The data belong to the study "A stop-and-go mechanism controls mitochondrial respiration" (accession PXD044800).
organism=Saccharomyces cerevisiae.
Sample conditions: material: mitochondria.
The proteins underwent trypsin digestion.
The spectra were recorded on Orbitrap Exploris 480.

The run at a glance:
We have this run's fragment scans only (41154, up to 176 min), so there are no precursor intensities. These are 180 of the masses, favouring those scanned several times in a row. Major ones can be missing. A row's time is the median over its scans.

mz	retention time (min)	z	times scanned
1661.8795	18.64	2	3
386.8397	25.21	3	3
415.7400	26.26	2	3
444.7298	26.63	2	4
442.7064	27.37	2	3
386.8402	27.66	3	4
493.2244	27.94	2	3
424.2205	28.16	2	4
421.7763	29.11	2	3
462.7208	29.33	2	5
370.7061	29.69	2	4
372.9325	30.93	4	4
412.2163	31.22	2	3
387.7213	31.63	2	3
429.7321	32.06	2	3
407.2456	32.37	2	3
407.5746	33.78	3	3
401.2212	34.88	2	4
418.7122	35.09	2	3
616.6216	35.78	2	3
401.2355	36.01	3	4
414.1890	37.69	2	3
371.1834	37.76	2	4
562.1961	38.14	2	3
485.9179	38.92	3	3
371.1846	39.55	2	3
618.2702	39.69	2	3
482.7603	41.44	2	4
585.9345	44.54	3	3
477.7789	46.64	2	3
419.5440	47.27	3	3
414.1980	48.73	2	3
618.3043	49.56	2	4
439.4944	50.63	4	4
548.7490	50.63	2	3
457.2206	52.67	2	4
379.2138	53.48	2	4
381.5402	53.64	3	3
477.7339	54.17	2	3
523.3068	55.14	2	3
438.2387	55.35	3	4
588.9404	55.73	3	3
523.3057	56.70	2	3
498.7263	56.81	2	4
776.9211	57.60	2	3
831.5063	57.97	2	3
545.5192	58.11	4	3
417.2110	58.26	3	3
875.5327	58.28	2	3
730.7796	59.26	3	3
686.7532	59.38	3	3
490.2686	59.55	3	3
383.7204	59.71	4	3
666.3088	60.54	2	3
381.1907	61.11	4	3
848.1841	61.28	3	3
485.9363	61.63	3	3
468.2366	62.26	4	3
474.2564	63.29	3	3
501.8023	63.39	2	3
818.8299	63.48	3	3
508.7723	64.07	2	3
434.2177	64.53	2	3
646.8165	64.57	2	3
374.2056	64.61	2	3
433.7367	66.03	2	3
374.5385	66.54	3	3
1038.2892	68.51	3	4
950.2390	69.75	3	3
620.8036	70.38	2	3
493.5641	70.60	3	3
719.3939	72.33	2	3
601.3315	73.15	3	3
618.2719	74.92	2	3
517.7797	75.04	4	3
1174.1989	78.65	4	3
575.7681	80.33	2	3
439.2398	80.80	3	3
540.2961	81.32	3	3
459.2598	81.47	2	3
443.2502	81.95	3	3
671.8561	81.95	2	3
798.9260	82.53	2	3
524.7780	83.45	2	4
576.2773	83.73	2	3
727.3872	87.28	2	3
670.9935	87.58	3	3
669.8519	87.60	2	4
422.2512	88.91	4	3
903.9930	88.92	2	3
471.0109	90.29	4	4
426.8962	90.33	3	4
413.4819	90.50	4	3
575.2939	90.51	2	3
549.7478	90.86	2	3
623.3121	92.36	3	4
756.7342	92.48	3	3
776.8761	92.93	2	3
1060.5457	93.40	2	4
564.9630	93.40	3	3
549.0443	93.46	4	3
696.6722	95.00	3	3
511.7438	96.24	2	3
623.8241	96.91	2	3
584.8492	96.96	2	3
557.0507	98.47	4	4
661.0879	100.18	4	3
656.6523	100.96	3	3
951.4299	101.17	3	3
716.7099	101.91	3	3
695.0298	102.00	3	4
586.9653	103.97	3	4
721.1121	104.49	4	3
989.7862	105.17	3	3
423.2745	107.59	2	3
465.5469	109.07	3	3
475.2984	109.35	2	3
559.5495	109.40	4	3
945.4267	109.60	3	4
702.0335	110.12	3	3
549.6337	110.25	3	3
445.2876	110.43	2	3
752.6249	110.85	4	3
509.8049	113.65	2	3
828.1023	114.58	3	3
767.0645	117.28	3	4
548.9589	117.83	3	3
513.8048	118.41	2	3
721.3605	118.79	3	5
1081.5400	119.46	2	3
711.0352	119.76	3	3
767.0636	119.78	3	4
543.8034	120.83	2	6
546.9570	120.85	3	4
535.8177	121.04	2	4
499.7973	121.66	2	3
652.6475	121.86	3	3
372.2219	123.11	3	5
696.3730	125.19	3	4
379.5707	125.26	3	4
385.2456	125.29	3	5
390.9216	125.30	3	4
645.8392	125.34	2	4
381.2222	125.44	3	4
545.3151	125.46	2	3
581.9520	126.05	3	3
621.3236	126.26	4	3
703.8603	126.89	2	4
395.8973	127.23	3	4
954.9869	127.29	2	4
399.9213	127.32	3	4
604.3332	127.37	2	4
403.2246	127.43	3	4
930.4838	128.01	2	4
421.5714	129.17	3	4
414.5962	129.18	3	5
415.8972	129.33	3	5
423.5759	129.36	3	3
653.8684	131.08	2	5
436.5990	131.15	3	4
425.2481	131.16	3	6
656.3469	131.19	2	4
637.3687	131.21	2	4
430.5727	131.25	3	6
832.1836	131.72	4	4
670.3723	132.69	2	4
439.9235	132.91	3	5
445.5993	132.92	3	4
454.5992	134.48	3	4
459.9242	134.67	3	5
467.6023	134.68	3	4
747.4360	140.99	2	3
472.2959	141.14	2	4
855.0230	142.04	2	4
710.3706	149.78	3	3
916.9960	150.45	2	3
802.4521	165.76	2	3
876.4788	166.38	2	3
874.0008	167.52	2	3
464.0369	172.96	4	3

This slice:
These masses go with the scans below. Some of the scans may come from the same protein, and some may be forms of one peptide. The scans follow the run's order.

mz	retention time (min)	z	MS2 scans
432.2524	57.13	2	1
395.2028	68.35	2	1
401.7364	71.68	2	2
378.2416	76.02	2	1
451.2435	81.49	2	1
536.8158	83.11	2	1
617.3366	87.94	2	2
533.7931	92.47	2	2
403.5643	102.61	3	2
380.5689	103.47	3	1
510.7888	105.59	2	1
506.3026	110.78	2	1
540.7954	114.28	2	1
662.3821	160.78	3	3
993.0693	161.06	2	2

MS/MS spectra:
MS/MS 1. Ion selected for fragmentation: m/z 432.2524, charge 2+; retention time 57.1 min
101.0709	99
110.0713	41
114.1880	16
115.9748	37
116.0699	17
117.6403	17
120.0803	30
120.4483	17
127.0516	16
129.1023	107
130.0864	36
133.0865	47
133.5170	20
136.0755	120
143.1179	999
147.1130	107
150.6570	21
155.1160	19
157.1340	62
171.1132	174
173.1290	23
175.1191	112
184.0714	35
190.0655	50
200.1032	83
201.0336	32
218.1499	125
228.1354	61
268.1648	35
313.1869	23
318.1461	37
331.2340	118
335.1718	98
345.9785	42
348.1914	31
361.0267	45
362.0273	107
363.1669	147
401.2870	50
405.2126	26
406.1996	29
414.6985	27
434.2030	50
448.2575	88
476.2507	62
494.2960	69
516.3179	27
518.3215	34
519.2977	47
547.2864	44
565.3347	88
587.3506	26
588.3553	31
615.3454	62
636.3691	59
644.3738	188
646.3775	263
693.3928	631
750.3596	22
Interpretation: AVGAAYLAK 99%
From: Plasma membrane ATPase 1 (PMA1, P05030) (or a close relative)
Ions assigned:
ion	m/z
a2	143.1179
y7	693.3928
b2	171.1132
internal GAAY	363.1669
y2	218.1499
Imm-Y	136.0755
y3	331.2340
y1	147.1130
y1-H2O	129.1023
y5	565.3347
internal GAA	200.1032
y4	494.2960
b3	228.1354
y6	636.3691
y1-NH3	130.0864
internal AYL	348.1914

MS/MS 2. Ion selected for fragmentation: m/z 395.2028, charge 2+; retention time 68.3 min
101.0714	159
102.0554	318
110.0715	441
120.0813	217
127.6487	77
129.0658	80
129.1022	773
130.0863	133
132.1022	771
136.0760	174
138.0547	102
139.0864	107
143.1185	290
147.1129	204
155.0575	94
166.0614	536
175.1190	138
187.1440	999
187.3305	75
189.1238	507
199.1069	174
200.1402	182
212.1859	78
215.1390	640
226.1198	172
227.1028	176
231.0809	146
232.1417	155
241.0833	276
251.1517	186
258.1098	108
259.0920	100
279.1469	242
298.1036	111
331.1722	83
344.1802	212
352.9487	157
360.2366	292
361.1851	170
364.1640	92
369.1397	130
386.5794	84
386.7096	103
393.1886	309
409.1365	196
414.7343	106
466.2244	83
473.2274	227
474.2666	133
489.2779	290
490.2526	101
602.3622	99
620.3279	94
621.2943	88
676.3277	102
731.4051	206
Interpretation: TLEEQGL 95%
From: Cytochrome c peroxidase, mitochondrial (CCP1, P00431)
Ions assigned:
ion	m/z
a2	187.1440
y1	132.1022
b2	215.1390
y2	189.1238
Imm-E	102.0554
b4	473.2274
b3	344.1802
Imm-Q	101.0714

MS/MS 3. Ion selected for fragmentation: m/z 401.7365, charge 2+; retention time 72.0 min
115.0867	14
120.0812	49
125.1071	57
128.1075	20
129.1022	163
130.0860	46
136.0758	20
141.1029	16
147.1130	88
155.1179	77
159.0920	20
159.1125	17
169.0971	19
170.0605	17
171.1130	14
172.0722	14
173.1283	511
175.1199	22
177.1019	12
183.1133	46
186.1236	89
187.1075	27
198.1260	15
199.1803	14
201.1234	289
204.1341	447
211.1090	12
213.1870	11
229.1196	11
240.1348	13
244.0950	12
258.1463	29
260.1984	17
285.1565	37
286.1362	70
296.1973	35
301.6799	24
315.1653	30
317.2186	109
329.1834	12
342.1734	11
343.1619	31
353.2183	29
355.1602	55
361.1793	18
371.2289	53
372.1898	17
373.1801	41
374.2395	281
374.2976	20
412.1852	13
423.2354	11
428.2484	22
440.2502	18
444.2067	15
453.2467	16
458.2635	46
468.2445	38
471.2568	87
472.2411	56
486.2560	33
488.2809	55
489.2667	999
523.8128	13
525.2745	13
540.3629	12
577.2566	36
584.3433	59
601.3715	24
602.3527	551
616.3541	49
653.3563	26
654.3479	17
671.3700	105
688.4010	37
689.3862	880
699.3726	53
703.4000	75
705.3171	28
Interpretation: LSLDNIK 99%
From: Pre-mRNA-processing ATP-dependent RNA helicase PRP5 (PRP5, P21372)
Ions assigned:
ion	m/z
y4	489.2667
y6	689.3862
y5	602.3527
a2	173.1283
b2	201.1234
y3	374.2395
y1-H2O	129.1022
y6-H2O	671.3700
y1	147.1130
y4-H2O	471.2568
y5-H2O	584.3433
y4-NH3	472.2411
y1-NH3	130.0860
b2-H2O	183.1133
b3-H2O	296.1973
internal LDN	343.1619
y5^2+	301.6799
y2	260.1984
b5-H2O	525.2745
internal LD	229.1196

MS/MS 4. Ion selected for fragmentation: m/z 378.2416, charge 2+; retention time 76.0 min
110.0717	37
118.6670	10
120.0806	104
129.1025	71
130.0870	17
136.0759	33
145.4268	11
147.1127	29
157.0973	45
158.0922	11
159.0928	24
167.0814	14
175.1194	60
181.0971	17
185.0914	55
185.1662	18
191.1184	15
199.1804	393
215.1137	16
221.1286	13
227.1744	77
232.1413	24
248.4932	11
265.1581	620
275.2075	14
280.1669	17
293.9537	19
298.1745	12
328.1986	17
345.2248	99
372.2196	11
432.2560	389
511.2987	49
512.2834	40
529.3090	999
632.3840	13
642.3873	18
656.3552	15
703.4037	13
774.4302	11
Interpretation: LLPSLGR 99%
From: Cytochrome c peroxidase, mitochondrial (CCP1, P00431)
Ions assigned:
ion	m/z
y5	529.3090
y5^2+	265.1581
a2	199.1804
y4	432.2560
y3	345.2248
b2	227.1744
y1	175.1194
internal PS	185.0914
y5-H2O	511.2987
internal PS-CO	157.0973
y5-NH3	512.2834
y2	232.1413
y6	642.3873
internal LPS-H2O	280.1669
y3-NH3	328.1986
y2-NH3	215.1137
internal PS-H2O	167.0814
internal LPS	298.1745
y1-NH3	158.0922

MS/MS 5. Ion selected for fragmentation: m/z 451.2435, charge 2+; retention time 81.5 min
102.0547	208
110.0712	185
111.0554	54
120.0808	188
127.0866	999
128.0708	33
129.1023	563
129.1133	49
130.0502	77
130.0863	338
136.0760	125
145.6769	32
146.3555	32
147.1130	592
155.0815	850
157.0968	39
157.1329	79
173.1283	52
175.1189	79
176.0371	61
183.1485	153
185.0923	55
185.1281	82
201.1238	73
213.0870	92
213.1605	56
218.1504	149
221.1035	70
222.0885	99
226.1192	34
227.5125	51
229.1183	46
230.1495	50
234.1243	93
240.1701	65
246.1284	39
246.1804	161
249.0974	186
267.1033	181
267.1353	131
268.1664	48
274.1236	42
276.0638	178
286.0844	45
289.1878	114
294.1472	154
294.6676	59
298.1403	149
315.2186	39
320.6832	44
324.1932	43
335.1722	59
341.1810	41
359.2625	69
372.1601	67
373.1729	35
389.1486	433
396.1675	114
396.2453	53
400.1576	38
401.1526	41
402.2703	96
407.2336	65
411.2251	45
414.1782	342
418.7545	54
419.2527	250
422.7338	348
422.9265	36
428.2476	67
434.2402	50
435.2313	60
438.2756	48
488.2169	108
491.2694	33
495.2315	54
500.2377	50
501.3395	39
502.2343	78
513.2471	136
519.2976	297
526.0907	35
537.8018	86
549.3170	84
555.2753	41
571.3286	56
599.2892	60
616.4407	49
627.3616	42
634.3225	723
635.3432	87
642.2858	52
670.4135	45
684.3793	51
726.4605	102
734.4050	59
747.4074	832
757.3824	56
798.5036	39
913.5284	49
Interpretation: GPIDC[Carbamidomethyl]LVK 99%
From: Mitochondrial oxaloacetate transport protein (OAC1, P32332)
Ions assigned:
ion	m/z
a2	127.0866
b2	155.0815
y6	747.4074
y5	634.3225
y1	147.1130
y1-H2O	129.1023
internal IDC[Carbamidomethyl]	389.1486
y7^2+	422.7338
y1-NH3	130.0863
y4	519.2976
internal DC[Carbamidomethyl]	276.0638
y2	246.1804
internal DC[Carbamidomethyl]LV	488.2169
internal IDC[Carbamidomethyl]L	502.2343
internal ID-CO	201.1238
y3	359.2625
a3	240.1701
internal PIDC[Carbamidomethyl]L	599.2892
internal LV	213.1605
b3	268.1664
internal ID	229.1183
internal C[Carbamidomethyl]L	274.1236
internal C[Carbamidomethyl]L-CO	246.1284
Likely also present: EHFVESPDKVDLIM[Oxidation]K (4+, m/z 451.48): y2 294.1472, y3 407.2336, b3 414.1782, b4 513.2471, y5 635.3432, b5 642.2858

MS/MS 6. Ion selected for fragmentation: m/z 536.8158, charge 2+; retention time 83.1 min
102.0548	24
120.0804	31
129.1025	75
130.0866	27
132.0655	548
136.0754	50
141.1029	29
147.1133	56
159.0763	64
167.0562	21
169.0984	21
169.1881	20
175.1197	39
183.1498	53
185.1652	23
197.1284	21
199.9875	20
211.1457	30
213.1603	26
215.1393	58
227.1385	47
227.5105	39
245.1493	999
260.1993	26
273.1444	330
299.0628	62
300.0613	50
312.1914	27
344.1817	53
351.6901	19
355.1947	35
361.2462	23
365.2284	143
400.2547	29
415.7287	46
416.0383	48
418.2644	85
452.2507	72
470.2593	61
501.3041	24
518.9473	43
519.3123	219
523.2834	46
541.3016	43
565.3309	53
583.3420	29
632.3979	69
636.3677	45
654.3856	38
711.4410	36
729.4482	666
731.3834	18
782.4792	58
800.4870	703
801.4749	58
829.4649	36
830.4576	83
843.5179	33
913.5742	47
Interpretation: unknown

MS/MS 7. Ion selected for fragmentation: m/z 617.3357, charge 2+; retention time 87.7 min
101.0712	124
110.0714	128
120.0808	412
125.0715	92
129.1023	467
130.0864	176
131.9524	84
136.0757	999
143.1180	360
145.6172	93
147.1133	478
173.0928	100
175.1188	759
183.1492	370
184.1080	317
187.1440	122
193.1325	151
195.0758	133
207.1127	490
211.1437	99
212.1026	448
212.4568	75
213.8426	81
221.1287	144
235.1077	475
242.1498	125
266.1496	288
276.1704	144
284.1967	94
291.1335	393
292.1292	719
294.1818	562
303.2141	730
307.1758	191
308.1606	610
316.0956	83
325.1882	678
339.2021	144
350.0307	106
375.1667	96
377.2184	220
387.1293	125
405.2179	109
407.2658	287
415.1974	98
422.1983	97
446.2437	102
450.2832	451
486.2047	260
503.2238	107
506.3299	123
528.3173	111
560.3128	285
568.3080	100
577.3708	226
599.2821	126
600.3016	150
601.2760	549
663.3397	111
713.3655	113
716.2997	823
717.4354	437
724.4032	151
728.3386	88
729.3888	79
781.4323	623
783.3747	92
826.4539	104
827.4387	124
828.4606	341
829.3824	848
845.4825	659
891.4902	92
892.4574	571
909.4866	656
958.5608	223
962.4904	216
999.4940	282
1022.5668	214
Interpretation: NPIQGM[Oxidation]AVIFK 99%
From: Mitochondrial oxaloacetate transport protein (OAC1, P32332)
Ions assigned:
ion	m/z
b3	325.1882
y8-CH4SO	845.4825
y8	909.4866
y7	781.4323
b3-NH3	308.1606
y8-NH3	892.4574
y2	294.1818
y1	147.1133
y1-H2O	129.1023
b2	212.1026
Imm-F	120.0808
a2	184.1080
y3	407.2658
y10^2+	560.3128
y5	577.3708
y9	1022.5668
b3-H2O	307.1758
y1-NH3	130.0864
y6	724.4032
internal PIQ	339.2021
y2-H2O	276.1704
b2-NH3	195.0758
Imm-Q	101.0712
y4	506.3299
y10-CH4SO^2+	528.3173
internal GM[Oxidation]AV	375.1667
internal AVI	284.1967
b7	728.3386

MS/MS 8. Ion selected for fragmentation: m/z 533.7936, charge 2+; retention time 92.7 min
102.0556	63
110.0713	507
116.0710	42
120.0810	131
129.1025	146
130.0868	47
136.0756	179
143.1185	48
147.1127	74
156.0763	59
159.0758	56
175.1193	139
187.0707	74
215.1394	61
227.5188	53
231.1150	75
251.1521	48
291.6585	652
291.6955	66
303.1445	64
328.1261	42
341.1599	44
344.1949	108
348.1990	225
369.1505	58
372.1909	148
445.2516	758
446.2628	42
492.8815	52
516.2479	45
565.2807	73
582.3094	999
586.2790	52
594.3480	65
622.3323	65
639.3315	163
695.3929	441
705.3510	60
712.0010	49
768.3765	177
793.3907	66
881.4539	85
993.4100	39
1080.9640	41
Interpretation: [Gln->pyro-Glu]-QFILHGNVR 99%
From: Small ribosomal subunit protein uS4m (NAM9, P27929)
Ions assigned:
ion	m/z
y5	582.3094
y4	445.2516
y5^2+	291.6585
Imm-H	110.0713
y6	695.3929
y6^2+	348.1990
b3	372.1909
y1	175.1193
Imm-F	120.0810
a3	344.1949
a2	231.1150
y5-NH3	565.2807
b7	793.3907
b5	622.3323
internal LH	251.1521

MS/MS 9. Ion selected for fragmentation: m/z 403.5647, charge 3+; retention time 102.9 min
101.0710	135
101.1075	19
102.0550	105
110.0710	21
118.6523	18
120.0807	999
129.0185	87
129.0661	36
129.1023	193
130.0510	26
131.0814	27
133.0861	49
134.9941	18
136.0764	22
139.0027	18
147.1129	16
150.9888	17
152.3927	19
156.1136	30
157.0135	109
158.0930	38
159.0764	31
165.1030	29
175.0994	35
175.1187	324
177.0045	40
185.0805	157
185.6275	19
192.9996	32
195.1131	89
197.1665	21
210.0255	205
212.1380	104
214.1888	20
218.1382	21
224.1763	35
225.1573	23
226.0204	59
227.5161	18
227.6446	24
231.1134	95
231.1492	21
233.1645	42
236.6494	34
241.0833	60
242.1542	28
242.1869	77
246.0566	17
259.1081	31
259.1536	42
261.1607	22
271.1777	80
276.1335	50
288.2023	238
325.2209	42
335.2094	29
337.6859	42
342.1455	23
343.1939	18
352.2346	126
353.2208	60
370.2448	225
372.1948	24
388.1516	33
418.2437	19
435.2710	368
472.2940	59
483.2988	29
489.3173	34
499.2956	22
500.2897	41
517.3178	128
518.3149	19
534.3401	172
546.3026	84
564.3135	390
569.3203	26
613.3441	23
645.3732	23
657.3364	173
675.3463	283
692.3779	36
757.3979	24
Interpretation: KLQFQEFLR 99%
From: Small ribosomal subunit protein uS4m (NAM9, P27929)
Ions assigned:
ion	m/z
Imm-F	120.0807
y4	564.3135
y3	435.2710
y1	175.1187
y5-NH3	675.3463
y2	288.2023
b3	370.2448
Imm-Q	101.0710
b4	517.3178
b3-H2O	352.2346
Imm-E	102.0550
y4-H2O	546.3026
y2-NH3	271.1777
b2	242.1869
b3-NH3	353.2208
internal QF	276.1335
y5-H2O^2+	337.6859
internal FL-CO	233.1645
b4-NH3	500.2897
y1-NH3	158.0930
y5	692.3779
b2-H2O	224.1763
a4	489.3173
b6-NH3	757.3979
b2-NH3	225.1573
b5	645.3732
internal FL	261.1607
b4-H2O	499.2956
y3^2+	218.1382
a2	214.1888
y3-NH3	418.2437
b3^2+	185.6275
a1	101.1075

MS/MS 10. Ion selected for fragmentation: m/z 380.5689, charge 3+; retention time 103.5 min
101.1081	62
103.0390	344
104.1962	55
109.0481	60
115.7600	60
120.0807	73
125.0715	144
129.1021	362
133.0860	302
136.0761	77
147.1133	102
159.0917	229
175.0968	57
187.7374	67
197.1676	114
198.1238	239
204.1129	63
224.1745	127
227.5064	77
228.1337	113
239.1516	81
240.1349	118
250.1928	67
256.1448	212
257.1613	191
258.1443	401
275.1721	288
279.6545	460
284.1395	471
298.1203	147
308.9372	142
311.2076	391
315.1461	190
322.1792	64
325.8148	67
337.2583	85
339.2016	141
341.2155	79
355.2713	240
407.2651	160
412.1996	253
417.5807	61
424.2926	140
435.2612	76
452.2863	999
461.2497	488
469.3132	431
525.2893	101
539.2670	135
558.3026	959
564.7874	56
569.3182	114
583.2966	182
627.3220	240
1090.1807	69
Interpretation: KLINLPWQK 99%
From: Small ribosomal subunit protein uS4m (NAM9, P27929)
Ions assigned:
ion	m/z
b4-NH3	452.2863
y4	558.3026
y3	461.2497
internal PW	284.1395
y4^2+	279.6545
b4	469.3132
y2-NH3	258.1443
y1-H2O	129.1021
y2	275.1721
internal PWQ	412.1996
b3	355.2713
Imm-W	159.0917
internal PW-CO	256.1448
y2-H2O	257.1613
internal WQ	315.1461
b2-H2O	224.1745
internal IN	228.1337
y1	147.1133
b3-H2O	337.2583
internal LIN	341.2155
a1	101.1081

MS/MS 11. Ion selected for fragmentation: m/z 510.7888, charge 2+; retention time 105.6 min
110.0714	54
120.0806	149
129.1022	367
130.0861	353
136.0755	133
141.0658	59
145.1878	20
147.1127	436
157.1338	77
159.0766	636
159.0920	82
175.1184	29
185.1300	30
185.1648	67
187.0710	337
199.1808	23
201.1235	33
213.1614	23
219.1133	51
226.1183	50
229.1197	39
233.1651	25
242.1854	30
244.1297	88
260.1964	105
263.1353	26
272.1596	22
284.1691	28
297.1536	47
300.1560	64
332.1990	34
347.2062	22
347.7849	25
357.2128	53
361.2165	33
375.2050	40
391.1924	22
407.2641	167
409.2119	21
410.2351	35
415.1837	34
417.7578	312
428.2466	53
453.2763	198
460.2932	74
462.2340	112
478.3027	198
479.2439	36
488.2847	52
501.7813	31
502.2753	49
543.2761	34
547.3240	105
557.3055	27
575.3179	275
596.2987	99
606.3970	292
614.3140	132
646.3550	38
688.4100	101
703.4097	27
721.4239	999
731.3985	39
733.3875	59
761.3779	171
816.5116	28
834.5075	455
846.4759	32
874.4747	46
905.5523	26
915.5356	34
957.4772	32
Interpretation: DAIDKAFLK 99%
From: Plasma membrane ATPase 1 (PMA1, P05030) (or a close relative)
Ions assigned:
ion	m/z
y6	721.4239
a2	159.0766
y7	834.5075
y1	147.1127
y1-H2O	129.1022
y1-NH3	130.0861
b2	187.0710
y7^2+	417.7578
y5	606.3970
y4	478.3027
y8^2+	453.2763
b7	761.3779
y3	407.2641
Imm-F	120.0806
b6	614.3140
internal DKAF	462.2340
y2	260.1964
b6-H2O	596.2987
internal DK	244.1297
internal AI-CO	157.1338
y4-H2O	460.2932
b3	300.1560
a7	733.3875
internal AIDK	428.2466
internal IDK	357.2128
internal AF	219.1133
parent-NH3^2+	502.2753
b8	874.4747
internal ID	229.1197
b4	415.1837
b5	543.2761
internal AFL	332.1990
internal ID-CO	201.1235
y6^2+	361.2165
a8	846.4759
parent-H2O^2+	501.7813
y2-H2O	242.1854
internal AI	185.1300
y6-H2O	703.4097
y8	905.5523
b5-H2O^2+	263.1353
a3	272.1596
internal KAF	347.2062

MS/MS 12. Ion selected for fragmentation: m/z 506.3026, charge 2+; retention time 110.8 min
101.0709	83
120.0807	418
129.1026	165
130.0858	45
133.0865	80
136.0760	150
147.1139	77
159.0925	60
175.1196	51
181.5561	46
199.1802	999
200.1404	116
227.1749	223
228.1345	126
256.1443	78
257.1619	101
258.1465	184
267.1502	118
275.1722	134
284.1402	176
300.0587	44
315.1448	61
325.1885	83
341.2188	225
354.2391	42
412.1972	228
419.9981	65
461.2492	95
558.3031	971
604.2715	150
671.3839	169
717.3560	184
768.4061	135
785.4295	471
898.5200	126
Compared with scan 10, the neutral mass is about 128.09 Da lighter. Shared peaks include that scan's y1, y2, y3 and y4. Shifted by that mass: that scan's b3 to 227.1749 (b2 here), b4 to 341.2188 (b3 here).
Interpretation: LINLPWQK 99%
From: Small ribosomal subunit protein uS4m (NAM9, P27929)
Ions assigned:
ion	m/z
a2	199.1802
y4	558.3031
y6	785.4295
internal PWQ	412.1972
b3	341.2188
b2	227.1749
y2-NH3	258.1465
internal PW	284.1402
y5	671.3839
y1-H2O	129.1026
y6-NH3	768.4061
y2	275.1722
y7	898.5200
internal IN	228.1345
internal IN-CO	200.1404
y2-H2O	257.1619
y3	461.2492
Imm-Q	101.0709
internal NLP	325.1885
internal PW-CO	256.1443
y1	147.1139
internal WQ	315.1448
Imm-W	159.0925
y1-NH3	130.0858

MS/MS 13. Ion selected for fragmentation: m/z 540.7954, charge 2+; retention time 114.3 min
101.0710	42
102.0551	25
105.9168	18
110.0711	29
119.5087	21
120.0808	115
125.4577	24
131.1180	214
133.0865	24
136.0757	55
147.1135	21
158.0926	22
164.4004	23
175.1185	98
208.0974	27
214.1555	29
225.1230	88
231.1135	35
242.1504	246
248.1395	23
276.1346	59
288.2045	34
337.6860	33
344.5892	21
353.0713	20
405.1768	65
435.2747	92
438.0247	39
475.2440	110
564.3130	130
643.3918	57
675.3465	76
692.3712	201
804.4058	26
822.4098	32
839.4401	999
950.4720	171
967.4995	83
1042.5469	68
Compared with scan 9, the neutral mass is about 128.10 Da lighter. Shared peaks include scan 9's y1, y2, y3, y4 and y5. Shifted by that mass: scan 9's b3 to 242.1504 (b2 here).
Interpretation: LQFQEFLR 99%
From: Small ribosomal subunit protein uS4m (NAM9, P27929)
Ions assigned:
ion	m/z
y6	839.4401
b2	242.1504
y5	692.3712
y7-NH3	950.4720
y4	564.3130
Imm-F	120.0808
y7-H2O^2+	475.2440
y1	175.1185
y3	435.2747
b2-NH3	225.1230
y7	967.4995
y5-NH3	675.3465
internal FQE	405.1768
internal QF	276.1346
Imm-Q	101.0710
y2	288.2045
y5-H2O^2+	337.6860
y6-NH3	822.4098
a2	214.1555
Imm-E	102.0551
internal QF-CO	248.1395
y1-NH3	158.0926

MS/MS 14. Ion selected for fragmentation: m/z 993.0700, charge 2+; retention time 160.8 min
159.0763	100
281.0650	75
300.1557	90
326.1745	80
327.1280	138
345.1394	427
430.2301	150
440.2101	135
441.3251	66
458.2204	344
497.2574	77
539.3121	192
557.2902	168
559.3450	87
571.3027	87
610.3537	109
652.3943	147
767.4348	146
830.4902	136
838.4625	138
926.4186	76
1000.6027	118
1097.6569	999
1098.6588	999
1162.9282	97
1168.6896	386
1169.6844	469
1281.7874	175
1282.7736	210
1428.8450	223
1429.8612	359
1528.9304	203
Interpretation: SAADIVFLAPGLSAIIDALK 99%
From: Plasma membrane ATPase 1 (PMA1, P05030) (or a close relative)
Ions assigned:
ion	m/z
y11	1097.6569
y11 isotope	1098.6588
y12 isotope	1169.6844
b4	345.1394
y12	1168.6896
b5	458.2204
y14	1428.8450
y13	1281.7874
b6	557.2902
a5	430.2301
b4-H2O	327.1280
y8	830.4902
b5-H2O	440.2101
y10	1000.6027
b2	159.0763
internal ADI	300.1557
y5	559.3450

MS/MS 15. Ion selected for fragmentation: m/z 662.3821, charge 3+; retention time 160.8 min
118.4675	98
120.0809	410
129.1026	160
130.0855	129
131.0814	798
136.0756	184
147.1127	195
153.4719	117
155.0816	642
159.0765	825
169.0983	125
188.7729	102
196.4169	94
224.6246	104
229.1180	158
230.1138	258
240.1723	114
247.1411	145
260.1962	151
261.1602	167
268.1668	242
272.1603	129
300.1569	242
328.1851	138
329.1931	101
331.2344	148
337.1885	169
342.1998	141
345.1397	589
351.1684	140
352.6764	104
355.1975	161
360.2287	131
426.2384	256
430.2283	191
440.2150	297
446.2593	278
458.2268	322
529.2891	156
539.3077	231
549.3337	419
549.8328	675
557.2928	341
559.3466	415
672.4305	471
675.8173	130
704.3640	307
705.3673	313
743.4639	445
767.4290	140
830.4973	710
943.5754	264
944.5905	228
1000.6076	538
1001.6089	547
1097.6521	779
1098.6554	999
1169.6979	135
The same neutral mass as scan 14, at another charge and at about the same time. Shared peaks include scan 14's b2, b4, b5, b6, y5, y8, y10 and y11.
Interpretation: SAADIVFLAPGLSAIIDALK 99%
From: Plasma membrane ATPase 1 (PMA1, P05030) (or a close relative)
Ions assigned:
ion	m/z
y11 isotope	1098.6554
b2	159.0765
a2	131.0814
y11	1097.6521
y8	830.4973
internal PG	155.0816
b4	345.1397
y10 isotope	1001.6089
y10	1000.6076
y6	672.4305
y7	743.4639
y11^2+	549.3337
y5	559.3466
Imm-F	120.0809
b6	557.2928
b5	458.2268
b7	704.3640
b5-H2O	440.2150
y4	446.2593
y9	943.5754
b3	230.1138
internal ADI	300.1569
internal PGL	268.1668
y1	147.1127
a5	430.2283
internal FL	261.1602
internal PGLS	355.1975
y1-H2O	129.1026
internal DI	229.1180
y2	260.1962
y3	331.2344
internal IID	342.1998
internal DIV	328.1851
internal IVF	360.2287
internal LSA	272.1603
y1-NH3	130.0855
internal AP	169.0983

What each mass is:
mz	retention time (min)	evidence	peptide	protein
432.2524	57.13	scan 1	AVGAAYLAK	PMA1 (or a close relative)
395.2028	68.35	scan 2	TLEEQGL	CCP1
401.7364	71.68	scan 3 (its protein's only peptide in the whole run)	LSLDNIK	PRP5 (rests on one peptide)
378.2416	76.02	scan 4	LLPSLGR	CCP1
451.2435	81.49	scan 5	GPIDC[Carbamidomethyl]LVK	OAC1
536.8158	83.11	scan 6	unassigned	-
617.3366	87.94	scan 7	NPIQGM[Oxidation]AVIFK	OAC1
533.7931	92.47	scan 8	[Gln->pyro-Glu]-QFILHGNVR	NAM9
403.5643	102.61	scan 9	KLQFQEFLR	NAM9
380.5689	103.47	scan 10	KLINLPWQK	NAM9
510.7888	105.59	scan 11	DAIDKAFLK	PMA1 (or a close relative)
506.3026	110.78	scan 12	LINLPWQK	NAM9
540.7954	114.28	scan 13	LQFQEFLR	NAM9
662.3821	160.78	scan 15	SAADIVFLAPGLSAIIDALK	PMA1 (or a close relative)
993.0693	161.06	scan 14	SAADIVFLAPGLSAIIDALK	PMA1 (or a close relative)

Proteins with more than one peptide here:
- Scans 1, 11, 14 and 15: 3 peptides of Plasma membrane ATPase 1 (PMA1, P05030). These scans cover residues 347-355, 420-428 and 660-679 of its 918 residues. Each could also come from a close relative.
- Scans 2 and 4: 2 peptides of Cytochrome c peroxidase, mitochondrial (CCP1, P00431). These scans cover residues 7-13 and 355-361 of its 361 residues.
- Scans 5 and 7: 2 peptides of Mitochondrial oxaloacetate transport protein (OAC1, P32332). These scans cover residues 66-76 and 267-274 of its 324 residues.
- Scans 8, 9, 10, 12 and 13: 5 peptides of Small ribosomal subunit protein uS4m (NAM9, P27929). These scans cover residues 123-131, 214-222 and 400-408 of its 486 residues.